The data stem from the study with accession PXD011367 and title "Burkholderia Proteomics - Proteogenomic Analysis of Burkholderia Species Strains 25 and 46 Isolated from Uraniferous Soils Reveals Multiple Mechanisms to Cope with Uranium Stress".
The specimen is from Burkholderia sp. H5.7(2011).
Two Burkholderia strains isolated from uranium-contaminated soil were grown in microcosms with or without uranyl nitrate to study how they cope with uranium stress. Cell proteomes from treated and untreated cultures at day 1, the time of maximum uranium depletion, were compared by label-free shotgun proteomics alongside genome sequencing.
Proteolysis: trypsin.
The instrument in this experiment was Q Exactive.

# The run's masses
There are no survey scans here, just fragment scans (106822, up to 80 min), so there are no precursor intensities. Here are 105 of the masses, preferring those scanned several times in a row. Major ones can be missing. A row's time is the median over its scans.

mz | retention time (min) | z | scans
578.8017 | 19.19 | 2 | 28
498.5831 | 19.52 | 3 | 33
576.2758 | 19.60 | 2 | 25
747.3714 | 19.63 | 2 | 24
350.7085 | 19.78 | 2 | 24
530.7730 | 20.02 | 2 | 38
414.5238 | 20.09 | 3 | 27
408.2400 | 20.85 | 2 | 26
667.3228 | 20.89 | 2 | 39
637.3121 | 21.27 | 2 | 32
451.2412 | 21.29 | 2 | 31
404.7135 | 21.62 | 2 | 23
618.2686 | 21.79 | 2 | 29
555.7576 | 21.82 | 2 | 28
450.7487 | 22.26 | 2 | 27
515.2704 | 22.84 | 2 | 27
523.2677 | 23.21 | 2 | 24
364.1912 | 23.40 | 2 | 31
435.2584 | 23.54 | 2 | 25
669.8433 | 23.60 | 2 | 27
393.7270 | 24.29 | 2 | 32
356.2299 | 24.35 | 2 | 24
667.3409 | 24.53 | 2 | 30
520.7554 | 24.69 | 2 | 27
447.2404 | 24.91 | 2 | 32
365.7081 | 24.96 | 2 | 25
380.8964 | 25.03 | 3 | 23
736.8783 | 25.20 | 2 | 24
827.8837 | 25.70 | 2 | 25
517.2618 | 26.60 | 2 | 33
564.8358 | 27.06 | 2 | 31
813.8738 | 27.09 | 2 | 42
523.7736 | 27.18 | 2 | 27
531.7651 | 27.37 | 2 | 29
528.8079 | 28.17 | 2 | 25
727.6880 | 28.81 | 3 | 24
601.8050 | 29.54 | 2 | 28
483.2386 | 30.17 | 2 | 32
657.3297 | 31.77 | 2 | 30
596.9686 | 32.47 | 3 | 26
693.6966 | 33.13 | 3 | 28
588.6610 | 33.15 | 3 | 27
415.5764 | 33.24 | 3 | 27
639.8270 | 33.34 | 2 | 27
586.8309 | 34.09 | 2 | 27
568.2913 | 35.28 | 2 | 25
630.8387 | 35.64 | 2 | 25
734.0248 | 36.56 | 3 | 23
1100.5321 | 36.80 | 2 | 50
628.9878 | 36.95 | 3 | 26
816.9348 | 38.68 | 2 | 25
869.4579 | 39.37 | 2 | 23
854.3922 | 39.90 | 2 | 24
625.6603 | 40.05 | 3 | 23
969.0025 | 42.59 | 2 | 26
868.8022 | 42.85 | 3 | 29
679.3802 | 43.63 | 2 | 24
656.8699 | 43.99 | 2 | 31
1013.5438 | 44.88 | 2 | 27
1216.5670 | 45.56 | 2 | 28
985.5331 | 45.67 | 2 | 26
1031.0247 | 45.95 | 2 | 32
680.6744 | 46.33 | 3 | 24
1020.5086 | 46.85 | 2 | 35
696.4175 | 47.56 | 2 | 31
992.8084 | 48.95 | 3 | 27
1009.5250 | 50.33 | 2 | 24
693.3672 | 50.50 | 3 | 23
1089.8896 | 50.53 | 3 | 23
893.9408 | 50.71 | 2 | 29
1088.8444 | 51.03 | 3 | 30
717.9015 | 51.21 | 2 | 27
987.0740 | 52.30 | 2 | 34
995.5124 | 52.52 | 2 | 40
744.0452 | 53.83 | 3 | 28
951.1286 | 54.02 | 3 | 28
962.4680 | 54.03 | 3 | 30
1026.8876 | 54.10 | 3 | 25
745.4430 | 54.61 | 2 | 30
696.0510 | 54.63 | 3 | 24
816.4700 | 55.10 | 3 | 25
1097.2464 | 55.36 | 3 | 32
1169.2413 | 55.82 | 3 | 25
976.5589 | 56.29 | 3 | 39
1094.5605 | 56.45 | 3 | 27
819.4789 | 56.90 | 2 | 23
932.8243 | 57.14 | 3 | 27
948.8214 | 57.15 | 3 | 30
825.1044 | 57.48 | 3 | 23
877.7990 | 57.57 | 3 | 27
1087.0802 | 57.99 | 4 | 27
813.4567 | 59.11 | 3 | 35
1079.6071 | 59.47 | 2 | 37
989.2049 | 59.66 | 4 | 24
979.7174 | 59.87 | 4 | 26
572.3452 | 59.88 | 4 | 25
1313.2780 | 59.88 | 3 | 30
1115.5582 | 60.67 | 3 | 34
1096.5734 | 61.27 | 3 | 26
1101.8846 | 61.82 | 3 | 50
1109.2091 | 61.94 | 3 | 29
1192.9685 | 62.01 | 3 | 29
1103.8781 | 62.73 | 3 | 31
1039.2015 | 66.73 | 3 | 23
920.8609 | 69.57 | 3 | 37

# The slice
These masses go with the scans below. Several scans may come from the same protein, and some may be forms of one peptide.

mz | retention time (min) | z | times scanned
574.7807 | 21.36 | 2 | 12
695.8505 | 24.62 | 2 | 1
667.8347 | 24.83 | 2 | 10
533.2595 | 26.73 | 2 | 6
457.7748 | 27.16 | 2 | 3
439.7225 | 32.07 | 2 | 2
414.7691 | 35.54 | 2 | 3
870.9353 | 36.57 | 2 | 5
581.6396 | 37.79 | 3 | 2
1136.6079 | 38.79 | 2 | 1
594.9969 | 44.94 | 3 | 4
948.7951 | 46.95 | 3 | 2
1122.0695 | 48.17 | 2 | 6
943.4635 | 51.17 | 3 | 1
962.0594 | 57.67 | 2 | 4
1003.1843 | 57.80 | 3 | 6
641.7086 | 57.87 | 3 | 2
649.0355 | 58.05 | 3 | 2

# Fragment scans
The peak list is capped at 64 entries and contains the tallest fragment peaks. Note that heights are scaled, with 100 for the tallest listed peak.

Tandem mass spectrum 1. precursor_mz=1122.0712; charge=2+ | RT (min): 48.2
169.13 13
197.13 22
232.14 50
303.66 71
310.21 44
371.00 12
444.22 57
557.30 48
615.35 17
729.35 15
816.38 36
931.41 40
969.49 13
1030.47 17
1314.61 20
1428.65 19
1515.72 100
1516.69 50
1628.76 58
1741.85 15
Assigned peaks: 232.14 (y2 +GR), 444.22 (y4 +PD), 557.30 (y5 +L), 729.35 (y7 +GD), 816.38 (y8 +S), 931.41 (y9 +D), 1030.47 (y10 +V), 1314.61 (y13 +GNL), 1428.65 (y14 +N), 1515.72 (y15 +S), 1628.76 (y16 +L), 1741.85 (y17 +L), 969.49 (y19^2 +PV), 615.35 (b6), 169.13 (internal PV-CO), 197.13 (internal PV), 310.21 (internal PVL)
Putative peptide: AAYPVLLSNGNLVDSGDLPDGR (confidence 99%)
Source protein: Aminopeptidase N (C5615_20890, A0A2S8IN56, Burkholderia cepacia)

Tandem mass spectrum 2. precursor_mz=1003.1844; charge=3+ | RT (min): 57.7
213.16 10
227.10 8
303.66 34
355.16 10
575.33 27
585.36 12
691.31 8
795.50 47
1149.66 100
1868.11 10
Assigned peaks: 585.36 (y5), 795.50 (y7 +PL), 1149.66 (y10 +PEQ), 575.33 (y10^2), 213.16 (b2 +VL), 227.10 (internal PE), 355.16 (internal PEQ)
Putative peptide: VLDFTDTEQTFTFVDVPEQPLPSLLR (confidence 60%)
Source protein: a variant or close relative of Aminopeptidase N (C5615_20890, A0A2S8IN56, Burkholderia cepacia), if the peptide is right

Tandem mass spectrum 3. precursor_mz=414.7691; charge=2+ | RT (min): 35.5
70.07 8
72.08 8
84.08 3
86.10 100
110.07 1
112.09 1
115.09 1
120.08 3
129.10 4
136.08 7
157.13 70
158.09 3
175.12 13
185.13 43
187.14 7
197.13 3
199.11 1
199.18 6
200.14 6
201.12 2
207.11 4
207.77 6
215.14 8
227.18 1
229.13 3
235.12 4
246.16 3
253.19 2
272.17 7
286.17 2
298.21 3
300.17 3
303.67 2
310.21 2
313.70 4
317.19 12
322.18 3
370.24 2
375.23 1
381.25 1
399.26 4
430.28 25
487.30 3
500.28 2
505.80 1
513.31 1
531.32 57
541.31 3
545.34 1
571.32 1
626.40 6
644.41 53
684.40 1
Assigned peaks: 175.12 (y1 +R), 246.16 (y2 +A), 317.19 (y3 +A), 430.28 (y4 +L), 531.32 (y5 +T), 644.41 (y6 +L), 185.13 (b2 +AL), 298.21 (b3 +L), 399.26 (b4 +T), 158.09 (y1-NH3), 229.13 (y2-NH3), 300.17 (y3-NH3), 513.31 (y5-H2O), 626.40 (y6-H2O), 313.70 (y6-H2O^2), 370.24 (y7-H2O^2), 381.25 (b4-H2O), 157.13 (a2), 187.14 (internal LT-CO), 197.13 (internal LT-H2O), 199.18 (internal LL-CO), 215.14 (internal LT), 227.18 (internal LL), 286.17 (internal TLA), 86.10 (Imm-L/I), 112.09 (Imm-R-NH3)
Putative peptide: ALLTLAAR (confidence 98%)
Source protein: Aminopeptidase N (C5615_20890, A0A2S8IN56, Burkholderia cepacia)

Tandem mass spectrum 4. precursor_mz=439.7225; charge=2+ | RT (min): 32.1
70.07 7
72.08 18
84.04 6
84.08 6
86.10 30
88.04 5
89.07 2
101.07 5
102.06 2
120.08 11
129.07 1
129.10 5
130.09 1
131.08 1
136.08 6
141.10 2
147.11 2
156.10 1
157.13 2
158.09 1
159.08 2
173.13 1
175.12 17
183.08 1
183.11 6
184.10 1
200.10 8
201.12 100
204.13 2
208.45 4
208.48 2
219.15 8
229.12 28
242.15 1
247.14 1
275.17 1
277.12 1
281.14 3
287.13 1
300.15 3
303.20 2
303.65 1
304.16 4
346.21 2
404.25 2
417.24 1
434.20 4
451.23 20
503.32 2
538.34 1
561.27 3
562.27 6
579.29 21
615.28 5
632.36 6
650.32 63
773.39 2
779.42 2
Assigned peaks: 175.12 (y1 +R), 304.16 (y2 +E), 451.23 (y3 +F), 579.29 (y4 +Q), 650.32 (y5 +A), 229.12 (b2 +DL), 300.15 (b3 +A), 158.09 (y1-NH3), 287.13 (y2-NH3), 434.20 (y3-NH3), 561.27 (y4-H2O), 562.27 (y4-NH3), 281.14 (y4-H2O^2), 88.04 (a1), 201.12 (a2), 200.10 (internal AQ), 277.12 (internal FE), 84.04 (Imm-E-H2O), 86.10 (Imm-L/I), 101.07 (Imm-Q), 102.06 (Imm-E), 120.08 (Imm-F)
Putative peptide: DLAQFER (confidence 99%)
Source protein: Aminopeptidase N (C5615_20890, A0A2S8IN56, Burkholderia cepacia)

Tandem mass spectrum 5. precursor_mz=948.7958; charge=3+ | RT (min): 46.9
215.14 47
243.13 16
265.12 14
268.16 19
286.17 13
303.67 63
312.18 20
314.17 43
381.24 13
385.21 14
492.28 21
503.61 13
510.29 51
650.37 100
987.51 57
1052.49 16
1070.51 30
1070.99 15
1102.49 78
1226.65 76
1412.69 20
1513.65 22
Assigned peaks: 312.18 (y2 +HR), 650.37 (y6), 1513.65 (y14), 1102.49 (y20^2), 243.13 (b2 +EL), 314.17 (b3 +A), 510.29 (b5-H2O), 215.14 (a2), 286.17 (a3), 265.12 (internal TY)
Putative peptide: ELALTLPSETYLADQM(+15.99)AESDPAAVHR (confidence 60%)
Source protein: a variant or close relative of Aminopeptidase N (C5615_20890, A0A2S8IN56, Burkholderia cepacia), if the peptide is right

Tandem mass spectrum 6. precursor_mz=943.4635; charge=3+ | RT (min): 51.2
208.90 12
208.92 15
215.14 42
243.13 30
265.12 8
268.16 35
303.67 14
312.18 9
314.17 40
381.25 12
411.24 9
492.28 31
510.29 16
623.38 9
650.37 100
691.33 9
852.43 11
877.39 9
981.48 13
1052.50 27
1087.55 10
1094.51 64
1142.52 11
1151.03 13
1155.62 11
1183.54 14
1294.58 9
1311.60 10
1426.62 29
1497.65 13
Assigned peaks: 312.18 (y2 +HR), 411.24 (y3 +V), 650.37 (y6 +PAA), 852.43 (y8 +SD), 981.48 (y9 +E), 1052.50 (y10 +A), 1183.54 (y11 +M), 1311.60 (y12 +Q), 1426.62 (y13 +D), 1497.65 (y14 +A), 1094.51 (y20^2), 1151.03 (y21^2 +L), 243.13 (b2 +EL), 314.17 (b3 +A), 1294.58 (y12-NH3), 1142.52 (y21-NH3^2), 510.29 (b5-H2O), 623.38 (b6-H2O), 215.14 (a2), 265.12 (internal TY), 691.33 (internal PSETYL)
Putative peptide: ELALTLPSETYLADQMAESDPAAVHR (confidence 99%)
Source protein: a variant or close relative of Aminopeptidase N (C5615_20890, A0A2S8IN56, Burkholderia cepacia)

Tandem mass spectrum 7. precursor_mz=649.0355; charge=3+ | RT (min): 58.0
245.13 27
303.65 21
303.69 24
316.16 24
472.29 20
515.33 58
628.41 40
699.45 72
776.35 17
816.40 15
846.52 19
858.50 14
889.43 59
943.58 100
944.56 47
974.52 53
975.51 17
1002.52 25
Assigned peaks: 515.33 (y5), 628.41 (y6 +I), 699.45 (y7 +A), 846.52 (y8 +F), 943.58 (y9 +P), 472.29 (y9^2), 776.35 (b7), 889.43 (b8 +L), 1002.52 (b9 +I), 974.52 (a9), 245.13 (internal PF), 316.16 (internal PFA)
Putative peptide: ETQQGPLLIPFAIGLIGR plus a sodium ion in place of a proton (+21.982 Da), site not determined (confidence 40%)
Source protein: Aminopeptidase N (C5615_20890, A0A2S8IN56, Burkholderia cepacia), if the peptide is right

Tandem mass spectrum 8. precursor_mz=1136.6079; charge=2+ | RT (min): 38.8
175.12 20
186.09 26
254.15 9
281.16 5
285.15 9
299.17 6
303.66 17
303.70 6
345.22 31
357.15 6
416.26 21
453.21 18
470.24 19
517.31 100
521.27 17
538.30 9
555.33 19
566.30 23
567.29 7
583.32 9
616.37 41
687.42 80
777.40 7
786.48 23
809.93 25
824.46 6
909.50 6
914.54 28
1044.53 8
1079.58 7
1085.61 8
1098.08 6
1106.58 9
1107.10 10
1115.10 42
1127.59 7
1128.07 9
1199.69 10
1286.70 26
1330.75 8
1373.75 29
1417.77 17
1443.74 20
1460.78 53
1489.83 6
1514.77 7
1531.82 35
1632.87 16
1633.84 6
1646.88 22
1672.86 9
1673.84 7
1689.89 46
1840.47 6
Assigned peaks: 175.12 (y1 +R), 345.22 (y3 +GL), 416.26 (y4 +A), 517.31 (y5 +T), 616.37 (y6 +V), 687.42 (y7 +A), 786.48 (y8 +V), 914.54 (y9 +Q), 1199.69 (y11 +NK(+43.01)), 1373.75 (y13 +SS), 1460.78 (y14 +S), 1531.82 (y15 +A), 1632.87 (y16 +T), 1689.89 (y17 +G), 186.09 (b2 +AN), 299.17 (b3 +I), 470.24 (b5 +NG), 583.32 (b6 +L), 1443.74 (y14-NH3), 1672.86 (y17-NH3), 281.16 (b3-H2O), 453.21 (b5-NH3), 566.30 (b6-NH3), 555.33 (a6), 1127.59 (precursor-H2O^2), 285.15 (internal ING)
Putative peptide: ANINGLGTASSSNK(+43.01)QVAVTAGLR (confidence 90%)
Source protein: Porin (DF015_12240, A0AB74D8H2, Burkholderia ubonensis)

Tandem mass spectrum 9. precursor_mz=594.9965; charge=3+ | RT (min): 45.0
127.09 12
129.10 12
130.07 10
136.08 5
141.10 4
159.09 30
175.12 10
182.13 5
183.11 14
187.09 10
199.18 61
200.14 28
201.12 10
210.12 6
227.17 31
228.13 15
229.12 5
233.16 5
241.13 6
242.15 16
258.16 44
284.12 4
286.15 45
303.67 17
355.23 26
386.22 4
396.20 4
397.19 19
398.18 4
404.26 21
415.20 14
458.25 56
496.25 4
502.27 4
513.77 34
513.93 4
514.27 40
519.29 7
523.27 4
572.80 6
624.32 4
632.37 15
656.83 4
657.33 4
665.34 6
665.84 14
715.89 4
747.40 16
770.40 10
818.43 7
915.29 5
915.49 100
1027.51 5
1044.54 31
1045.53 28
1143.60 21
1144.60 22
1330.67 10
Assigned peaks: 175.12 (y1 +R), 404.26 (y3 +KT), 519.29 (y4 +D), 632.37 (y5 +L), 747.40 (y6 +D), 818.43 (y7 +A), 915.49 (y8 +P), 458.25 (y8^2), 1044.54 (y9 +E), 1143.60 (y10 +V), 665.34 (y11^2 +W), 227.17 (b2 +LL), 355.23 (b3 +Q), 258.16 (y2-H2O), 502.27 (y4-NH3), 1027.51 (y9-NH3), 513.77 (y9-H2O^2), 656.83 (y11-NH3^2), 770.40 (y13-NH3^2), 199.18 (a2), 200.14 (internal QV-CO), 201.12 (internal VE-CO), 228.13 (internal QV), 229.12 (internal VE), 242.15 (internal LQ), 284.12 (internal PAD), 286.15 (internal VW), 397.19 (internal WVE-H2O), 415.20 (internal WVE), 514.27 (internal VWVE), 159.09 (Imm-W), 1144.60 (y10 M+1)
Putative peptide: LLQVWVEPADLDKTR (confidence 99%)
Source protein: Aminopeptidase N (C5615_20890, A0A2S8IN56, Burkholderia cepacia)

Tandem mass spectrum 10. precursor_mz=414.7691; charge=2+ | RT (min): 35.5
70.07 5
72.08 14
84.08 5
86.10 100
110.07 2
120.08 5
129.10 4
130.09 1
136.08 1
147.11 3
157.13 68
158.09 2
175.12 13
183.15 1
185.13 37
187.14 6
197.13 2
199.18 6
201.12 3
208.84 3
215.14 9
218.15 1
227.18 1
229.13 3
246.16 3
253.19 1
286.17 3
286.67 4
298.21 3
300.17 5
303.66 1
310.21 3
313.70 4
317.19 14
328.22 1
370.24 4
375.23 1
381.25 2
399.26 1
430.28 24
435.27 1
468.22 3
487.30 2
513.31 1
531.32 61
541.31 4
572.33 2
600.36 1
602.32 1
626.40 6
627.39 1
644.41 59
Same precursor as scan 3 and at about the same time. Recurring here: scan 3's b3, b4, y1, y2, y3, y4, y5 and y6.
Assigned peaks: 175.12 (y1 +R), 246.16 (y2 +A), 317.19 (y3 +A), 430.28 (y4 +L), 531.32 (y5 +T), 644.41 (y6 +L), 185.13 (b2 +AL), 298.21 (b3 +L), 399.26 (b4 +T), 158.09 (y1-NH3), 229.13 (y2-NH3), 300.17 (y3-NH3), 513.31 (y5-H2O), 626.40 (y6-H2O), 627.39 (y6-NH3), 313.70 (y6-H2O^2), 370.24 (y7-H2O^2), 381.25 (b4-H2O), 157.13 (a2), 187.14 (internal LT-CO), 197.13 (internal LT-H2O), 199.18 (internal LL-CO), 215.14 (internal LT), 227.18 (internal LL), 286.17 (internal TLA), 310.21 (internal LLT-H2O), 328.22 (internal LLT), 86.10 (Imm-L/I)
Putative peptide: ALLTLAAR (confidence 98%)
Source protein: Aminopeptidase N (C5615_20890, A0A2S8IN56, Burkholderia cepacia)

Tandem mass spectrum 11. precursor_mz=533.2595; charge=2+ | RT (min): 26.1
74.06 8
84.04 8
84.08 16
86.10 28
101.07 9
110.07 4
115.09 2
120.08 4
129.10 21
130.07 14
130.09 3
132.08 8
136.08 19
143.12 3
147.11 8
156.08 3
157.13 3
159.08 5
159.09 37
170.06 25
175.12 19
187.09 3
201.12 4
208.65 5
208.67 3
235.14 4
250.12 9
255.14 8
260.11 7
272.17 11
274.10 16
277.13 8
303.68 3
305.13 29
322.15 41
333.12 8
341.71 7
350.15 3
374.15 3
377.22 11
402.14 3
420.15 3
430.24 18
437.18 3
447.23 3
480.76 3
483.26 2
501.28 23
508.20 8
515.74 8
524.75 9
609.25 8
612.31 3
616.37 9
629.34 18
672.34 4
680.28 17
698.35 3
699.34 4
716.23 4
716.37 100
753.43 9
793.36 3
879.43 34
Assigned peaks: 175.12 (y1 +R), 272.17 (y2 +P), 430.24 (y4 +GT), 501.28 (y5 +A), 629.34 (y6 +Q), 716.37 (y7 +S), 879.43 (y8 +Y), 350.15 (b2 +WY), 437.18 (b3 +S), 255.14 (y2-NH3), 612.31 (y6-NH3), 698.35 (y7-H2O), 699.34 (y7-NH3), 322.15 (a2), 524.75 (precursor-NH3^2), 159.08 (internal GT), 74.06 (Imm-T), 84.04 (Imm-Q-NH3), 101.07 (Imm-Q), 136.08 (Imm-Y), 159.09 (Imm-W)
Putative peptide: WYSQAGTPR (confidence 99%)
Source protein: Aminopeptidase N (C5615_20890, A0A2S8IN56, Burkholderia cepacia)

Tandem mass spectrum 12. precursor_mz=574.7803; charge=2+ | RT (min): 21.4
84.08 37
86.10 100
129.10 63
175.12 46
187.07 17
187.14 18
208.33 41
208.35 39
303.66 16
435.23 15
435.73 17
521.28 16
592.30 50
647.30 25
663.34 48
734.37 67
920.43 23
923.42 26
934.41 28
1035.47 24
Assigned peaks: 175.12 (y1 +R), 521.28 (y5), 592.30 (y6 +A), 663.34 (y7 +A), 734.37 (y8 +A), 920.43 (y10 +GE), 1035.47 (y11 +D), 187.07 (internal GE), 86.10 (Imm-L/I)
Putative peptide: LDGEAAASGTTR (confidence 99%)
Source protein: Aminopeptidase N (C5615_20890, A0A2S8IN56, Burkholderia cepacia)

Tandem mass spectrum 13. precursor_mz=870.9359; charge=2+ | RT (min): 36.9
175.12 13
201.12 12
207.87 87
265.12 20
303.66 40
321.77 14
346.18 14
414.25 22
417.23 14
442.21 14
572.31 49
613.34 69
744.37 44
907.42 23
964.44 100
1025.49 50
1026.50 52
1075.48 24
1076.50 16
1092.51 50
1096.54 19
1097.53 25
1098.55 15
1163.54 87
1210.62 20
Assigned peaks: 175.12 (y1 +R), 414.25 (y4 +PAA), 572.31 (y6 +AS), 744.37 (y8 +GD), 907.42 (y9 +Y), 964.44 (y10 +G), 1092.51 (y11 +Q), 1163.54 (y12 +A), 265.12 (b2 +YT), 1075.48 (y11-NH3), 346.18 (b3-H2O), 201.12 (internal TV)
Putative peptide: YTVTLAQGYGDASPAAR (confidence 99%)
Source protein: Aminopeptidase N (C5615_20890, A0A2S8IN56, Burkholderia cepacia)

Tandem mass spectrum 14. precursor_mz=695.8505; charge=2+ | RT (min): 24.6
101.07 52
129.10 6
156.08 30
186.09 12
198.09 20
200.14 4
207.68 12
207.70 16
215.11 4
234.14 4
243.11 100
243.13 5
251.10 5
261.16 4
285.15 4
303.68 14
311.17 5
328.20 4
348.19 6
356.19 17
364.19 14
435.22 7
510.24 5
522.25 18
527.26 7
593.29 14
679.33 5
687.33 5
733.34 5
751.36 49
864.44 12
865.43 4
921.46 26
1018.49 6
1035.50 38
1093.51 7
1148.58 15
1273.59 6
Assigned peaks: 261.16 (y2 +NK), 348.19 (y3 +S), 435.22 (y4 +S), 522.25 (y5 +S), 593.29 (y6 +A), 751.36 (y8 +GT), 864.44 (y9 +L), 921.46 (y10 +G), 1035.50 (y11 +N), 243.11 (b2 +(+57.02)-AN), 356.19 (b3 +I), 527.26 (b5 +NG), 129.10 (y1-H2O), 733.34 (y8-H2O), 1018.49 (y11-NH3), 101.07 (a1), 215.11 (a2), 328.20 (a3), 687.33 (precursor-NH3^2), 285.15 (internal ING)
Putative peptide: (+57.02)-ANINGLGTASSSNK (confidence 70%)
Source protein: Porin (DF015_12240, A0AB74D8H2, Burkholderia ubonensis), if the peptide is right

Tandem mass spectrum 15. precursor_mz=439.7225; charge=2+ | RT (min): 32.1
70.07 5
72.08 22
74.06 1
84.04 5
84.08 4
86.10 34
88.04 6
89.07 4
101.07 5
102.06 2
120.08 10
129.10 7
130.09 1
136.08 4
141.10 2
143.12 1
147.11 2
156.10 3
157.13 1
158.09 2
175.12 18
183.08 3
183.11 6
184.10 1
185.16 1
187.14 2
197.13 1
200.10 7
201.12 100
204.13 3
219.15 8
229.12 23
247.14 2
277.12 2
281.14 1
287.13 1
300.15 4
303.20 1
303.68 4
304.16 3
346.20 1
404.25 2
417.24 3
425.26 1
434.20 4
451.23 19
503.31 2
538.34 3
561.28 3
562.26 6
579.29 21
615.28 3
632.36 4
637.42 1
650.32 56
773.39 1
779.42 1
Same precursor as scan 4 and at about the same time. Recurring here: scan 4's b2, b3, y1, y2, y3, y4 and y5.
Assigned peaks: 175.12 (y1 +R), 304.16 (y2 +E), 451.23 (y3 +F), 579.29 (y4 +Q), 650.32 (y5 +A), 229.12 (b2 +DL), 300.15 (b3 +A), 158.09 (y1-NH3), 287.13 (y2-NH3), 434.20 (y3-NH3), 561.28 (y4-H2O), 562.26 (y4-NH3), 281.14 (y4-H2O^2), 88.04 (a1), 201.12 (a2), 200.10 (internal AQ), 277.12 (internal FE), 84.04 (Imm-E-H2O), 86.10 (Imm-L/I), 101.07 (Imm-Q), 102.06 (Imm-E), 120.08 (Imm-F)
Putative peptide: DLAQFER (confidence 99%)
Source protein: Aminopeptidase N (C5615_20890, A0A2S8IN56, Burkholderia cepacia)

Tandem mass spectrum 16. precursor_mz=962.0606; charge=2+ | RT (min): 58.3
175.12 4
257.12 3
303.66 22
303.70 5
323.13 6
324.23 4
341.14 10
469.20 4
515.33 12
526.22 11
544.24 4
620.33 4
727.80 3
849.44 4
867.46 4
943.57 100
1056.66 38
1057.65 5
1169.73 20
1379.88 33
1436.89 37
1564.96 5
Assigned peaks: 175.12 (y1 +R), 515.33 (y5), 943.57 (y9), 1056.66 (y10 +I), 1169.73 (y11 +L), 1379.88 (y13 +PL), 1436.89 (y14 +G), 1564.96 (y15 +Q), 544.24 (b5), 867.46 (b8 +PLL), 341.14 (b3-H2O), 469.20 (b4-H2O), 526.22 (b5-H2O), 849.44 (b8-H2O), 257.12 (internal QQ), 324.23 (internal PLL)
Putative peptide: ETQQGPLLIPFAIGLIGR (confidence 90%)
Source protein: Aminopeptidase N (C5615_20890, A0A2S8IN56, Burkholderia cepacia)

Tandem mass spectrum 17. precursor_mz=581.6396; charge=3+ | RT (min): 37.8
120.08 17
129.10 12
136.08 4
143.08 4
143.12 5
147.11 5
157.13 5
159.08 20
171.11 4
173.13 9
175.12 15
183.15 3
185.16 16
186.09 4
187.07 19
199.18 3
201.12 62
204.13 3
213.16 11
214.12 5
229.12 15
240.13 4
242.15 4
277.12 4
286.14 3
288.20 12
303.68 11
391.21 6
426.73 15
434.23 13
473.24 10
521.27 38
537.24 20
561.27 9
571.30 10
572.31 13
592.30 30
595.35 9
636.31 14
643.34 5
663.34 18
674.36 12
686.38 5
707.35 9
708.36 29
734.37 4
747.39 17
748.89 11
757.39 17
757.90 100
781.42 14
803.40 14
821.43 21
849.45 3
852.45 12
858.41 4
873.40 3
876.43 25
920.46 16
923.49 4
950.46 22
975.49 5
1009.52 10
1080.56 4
Against scan 12, this peptide measures about 594.35 Da heavier. Shared peaks include scan 12's y1, y5, y6, y7 and y8.
Assigned peaks: 175.12 (y1 +R), 434.23 (y4 +GTT), 521.27 (y5 +S), 592.30 (y6 +A), 663.34 (y7 +A), 734.37 (y8 +A), 757.90 (y15^2), 229.12 (b2 +DL), 595.35 (b5 +PLR), 1009.52 (b9), 1080.56 (b10 +A), 748.89 (y15-H2O^2), 201.12 (a2), 214.12 (internal AAA), 286.14 (internal LDG)
Putative peptide: DLPLRLDGEAAASGTTR (confidence 99%)
Source protein: Aminopeptidase N (C5615_20890, A0A2S8IN56, Burkholderia cepacia)

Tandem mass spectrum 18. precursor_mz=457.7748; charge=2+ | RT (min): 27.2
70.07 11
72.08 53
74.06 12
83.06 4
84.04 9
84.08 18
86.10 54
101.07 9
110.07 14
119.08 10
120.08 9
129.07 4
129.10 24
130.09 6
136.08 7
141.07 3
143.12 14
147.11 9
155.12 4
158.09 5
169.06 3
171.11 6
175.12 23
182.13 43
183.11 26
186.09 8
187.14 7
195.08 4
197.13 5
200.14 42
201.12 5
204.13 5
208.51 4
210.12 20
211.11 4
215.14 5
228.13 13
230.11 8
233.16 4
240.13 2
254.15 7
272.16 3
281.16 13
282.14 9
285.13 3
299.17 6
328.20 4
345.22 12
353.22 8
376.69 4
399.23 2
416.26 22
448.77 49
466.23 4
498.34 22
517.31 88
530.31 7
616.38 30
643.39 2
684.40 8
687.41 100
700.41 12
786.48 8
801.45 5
Compared with scan 8, the neutral mass is about 1357.67 Da lighter. Recurring here: scan 8's y1, y3, y4, y5, y6, y7 and y8.
Assigned peaks: 175.12 (y1 +R), 345.22 (y3 +GL), 416.26 (y4 +A), 517.31 (y5 +T), 616.38 (y6 +V), 687.41 (y7 +A), 786.48 (y8 +V), 228.13 (b2 +QV), 299.17 (b3 +A), 158.09 (y1-NH3), 328.20 (y3-NH3), 399.23 (y4-NH3), 210.12 (b2-H2O), 211.11 (b2-NH3), 281.16 (b3-H2O), 282.14 (b3-NH3), 101.07 (a1), 200.14 (a2), 448.77 (precursor-H2O^2), 129.07 (internal AG), 143.12 (internal VA-CO), 171.11 (internal VA), 183.11 (internal VT-H2O), 201.12 (internal VT), 230.11 (internal TAG), 254.15 (internal AVT-H2O), 272.16 (internal AVT), 72.08 (Imm-V), 74.06 (Imm-T), 84.04 (Imm-Q-NH3), 86.10 (Imm-L/I)
Putative peptide: QVAVTAGLR (confidence 99%)
Source protein: Porin (DF015_12240, A0AB74D8H2, Burkholderia ubonensis)

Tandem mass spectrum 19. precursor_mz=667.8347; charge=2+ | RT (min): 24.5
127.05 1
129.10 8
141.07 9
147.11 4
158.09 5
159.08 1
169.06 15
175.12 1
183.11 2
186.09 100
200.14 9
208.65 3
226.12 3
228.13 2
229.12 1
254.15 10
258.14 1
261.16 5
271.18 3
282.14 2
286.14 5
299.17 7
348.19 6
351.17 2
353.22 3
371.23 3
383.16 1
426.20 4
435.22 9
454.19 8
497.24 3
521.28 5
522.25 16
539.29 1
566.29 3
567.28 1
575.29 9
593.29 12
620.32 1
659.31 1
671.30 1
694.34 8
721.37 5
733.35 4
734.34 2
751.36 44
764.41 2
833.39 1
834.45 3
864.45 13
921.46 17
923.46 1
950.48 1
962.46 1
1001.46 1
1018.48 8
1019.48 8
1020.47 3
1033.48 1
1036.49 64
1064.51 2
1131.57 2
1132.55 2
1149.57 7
Assigned peaks: 147.11 (y1 +K), 261.16 (y2 +N), 348.19 (y3 +S), 435.22 (y4 +S), 522.25 (y5 +S), 593.29 (y6 +A), 694.34 (y7 +T), 751.36 (y8 +G), 864.45 (y9 +L), 921.46 (y10 +G), 1036.49 (y11 +N(+0.98)), 1149.57 (y12 +I), 575.29 (y12^2), 186.09 (b2 +AN), 299.17 (b3 +I), 129.10 (y1-H2O), 733.35 (y8-H2O), 734.34 (y8-NH3), 1018.48 (y11-H2O), 1131.57 (y12-H2O), 1132.55 (y12-NH3), 169.06 (b2-NH3), 282.14 (b3-NH3), 454.19 (b5-NH3), 567.28 (b6-NH3), 158.09 (a2), 271.18 (a3), 659.31 (precursor-NH3^2), 141.07 (internal GT-H2O), 159.08 (internal GT), 200.14 (internal NI-CO), 228.13 (internal NI), 229.12 (internal IN(+0.98)), 286.14 (internal IN(+0.98)G), 1019.48 (y11-H2O M+1)
Putative peptide: ANIN(+0.98)GLGTASSSNK (confidence 99%)
Source protein: Porin (DF015_12240, A0AB74D8H2, Burkholderia ubonensis)

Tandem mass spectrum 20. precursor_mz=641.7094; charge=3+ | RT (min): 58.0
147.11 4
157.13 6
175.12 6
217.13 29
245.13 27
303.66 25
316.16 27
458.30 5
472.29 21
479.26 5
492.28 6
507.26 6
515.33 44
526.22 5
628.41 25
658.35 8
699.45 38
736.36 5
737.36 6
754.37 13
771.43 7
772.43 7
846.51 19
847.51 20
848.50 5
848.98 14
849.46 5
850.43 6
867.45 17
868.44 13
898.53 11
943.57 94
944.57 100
Same neutral mass as scan 16, in a different charge state and at about the same time. Shared peaks include scan 16's b8, y1, y5 and y9.
Assigned peaks: 175.12 (y1 +R), 458.30 (y4 +LIG), 515.33 (y5 +G), 628.41 (y6 +I), 699.45 (y7 +A), 846.51 (y8 +F), 943.57 (y9 +P), 472.29 (y9^2), 754.37 (b7), 867.45 (b8 +L), 526.22 (b5-H2O), 736.36 (b7-H2O), 849.46 (b8-H2O), 850.43 (b8-NH3), 217.13 (internal PF-CO), 245.13 (internal PF), 316.16 (internal PFA), 847.51 (y8 M+1), 944.57 (y9 M+1)
Putative peptide: ETQQGPLLIPFAIGLIGR (confidence 99%)
Source protein: Aminopeptidase N (C5615_20890, A0A2S8IN56, Burkholderia cepacia)

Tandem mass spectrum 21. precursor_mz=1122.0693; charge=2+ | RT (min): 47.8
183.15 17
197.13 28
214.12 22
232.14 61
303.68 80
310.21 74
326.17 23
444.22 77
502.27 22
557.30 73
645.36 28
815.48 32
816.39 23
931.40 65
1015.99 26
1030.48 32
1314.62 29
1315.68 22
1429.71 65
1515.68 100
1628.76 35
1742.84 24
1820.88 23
The same precursor as scan 1 and at about the same time. Recurring here: scan 1's y2, y4, y5, y8, y9, y10, y13 and y16.
Assigned peaks: 232.14 (y2 +GR), 444.22 (y4 +PD), 557.30 (y5 +L), 816.39 (y8 +SGD), 931.40 (y9 +D), 1030.48 (y10 +V), 1314.62 (y13 +GNL), 1515.68 (y15 +SN), 1628.76 (y16 +L), 502.27 (b5), 815.48 (b8 +LLS), 197.13 (internal PV), 310.21 (internal PVL), 326.17 (internal DLP)
Putative peptide: AAYPVLLSNGNLVDSGDLPDGR (confidence 99%)
Source protein: Aminopeptidase N (C5615_20890, A0A2S8IN56, Burkholderia cepacia)

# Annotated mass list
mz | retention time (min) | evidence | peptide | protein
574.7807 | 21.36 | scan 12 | LDGEAAASGTTR | Aminopeptidase N (A0A2S8IN56)
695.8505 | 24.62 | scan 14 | (+57.02)-ANINGLGTASSSNK (uncertain) | Porin (A0AB74D8H2), if the peptide is right
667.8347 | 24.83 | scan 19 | ANIN(+0.98)GLGTASSSNK | Porin (A0AB74D8H2)
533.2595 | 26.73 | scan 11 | WYSQAGTPR | Aminopeptidase N (A0A2S8IN56)
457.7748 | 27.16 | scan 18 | QVAVTAGLR | Porin (A0AB74D8H2)
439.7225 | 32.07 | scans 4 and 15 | DLAQFER | Aminopeptidase N (A0A2S8IN56)
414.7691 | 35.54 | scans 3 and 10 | ALLTLAAR | Aminopeptidase N (A0A2S8IN56)
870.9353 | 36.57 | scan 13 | YTVTLAQGYGDASPAAR | Aminopeptidase N (A0A2S8IN56)
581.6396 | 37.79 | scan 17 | DLPLRLDGEAAASGTTR | Aminopeptidase N (A0A2S8IN56)
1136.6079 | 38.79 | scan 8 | ANINGLGTASSSNK(+43.01)QVAVTAGLR | Porin (A0AB74D8H2)
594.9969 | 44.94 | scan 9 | LLQVWVEPADLDKTR | Aminopeptidase N (A0A2S8IN56)
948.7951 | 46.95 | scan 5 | ELALTLPSETYLADQM(+15.99)AESDPAAVHR (uncertain) | a variant or close relative of Aminopeptidase N (A0A2S8IN56), if the peptide is right
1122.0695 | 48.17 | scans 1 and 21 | AAYPVLLSNGNLVDSGDLPDGR | Aminopeptidase N (A0A2S8IN56)
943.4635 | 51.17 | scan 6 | ELALTLPSETYLADQMAESDPAAVHR | a variant or close relative of Aminopeptidase N (A0A2S8IN56)
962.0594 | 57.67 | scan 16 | ETQQGPLLIPFAIGLIGR | Aminopeptidase N (A0A2S8IN56)
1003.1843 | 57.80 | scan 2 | VLDFTDTEQTFTFVDVPEQPLPSLLR (uncertain) | a variant or close relative of Aminopeptidase N (A0A2S8IN56), if the peptide is right
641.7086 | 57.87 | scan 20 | ETQQGPLLIPFAIGLIGR | Aminopeptidase N (A0A2S8IN56)
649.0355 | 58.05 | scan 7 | ETQQGPLLIPFAIGLIGR with a sodium ion in place of a proton (+21.982 Da); the site is not settled (only a guess) | Aminopeptidase N (A0A2S8IN56), if the peptide is right

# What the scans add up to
- Scans 1, 3, 4, 6, 9, 10, 11, 12, 13, 15, 16, 17, 20 and 21: 10 peptides of Aminopeptidase N (C5615_20890, A0A2S8IN56, Burkholderia cepacia) or of its close relatives. Scans 2, 5 and 7 may belong here too.
- Scans 8, 18 and 19: 3 peptides of Porin (DF015_12240, A0AB74D8H2, Burkholderia ubonensis). These scans cover residues 356-378 of its 381 residues. Scan 14 may belong here too.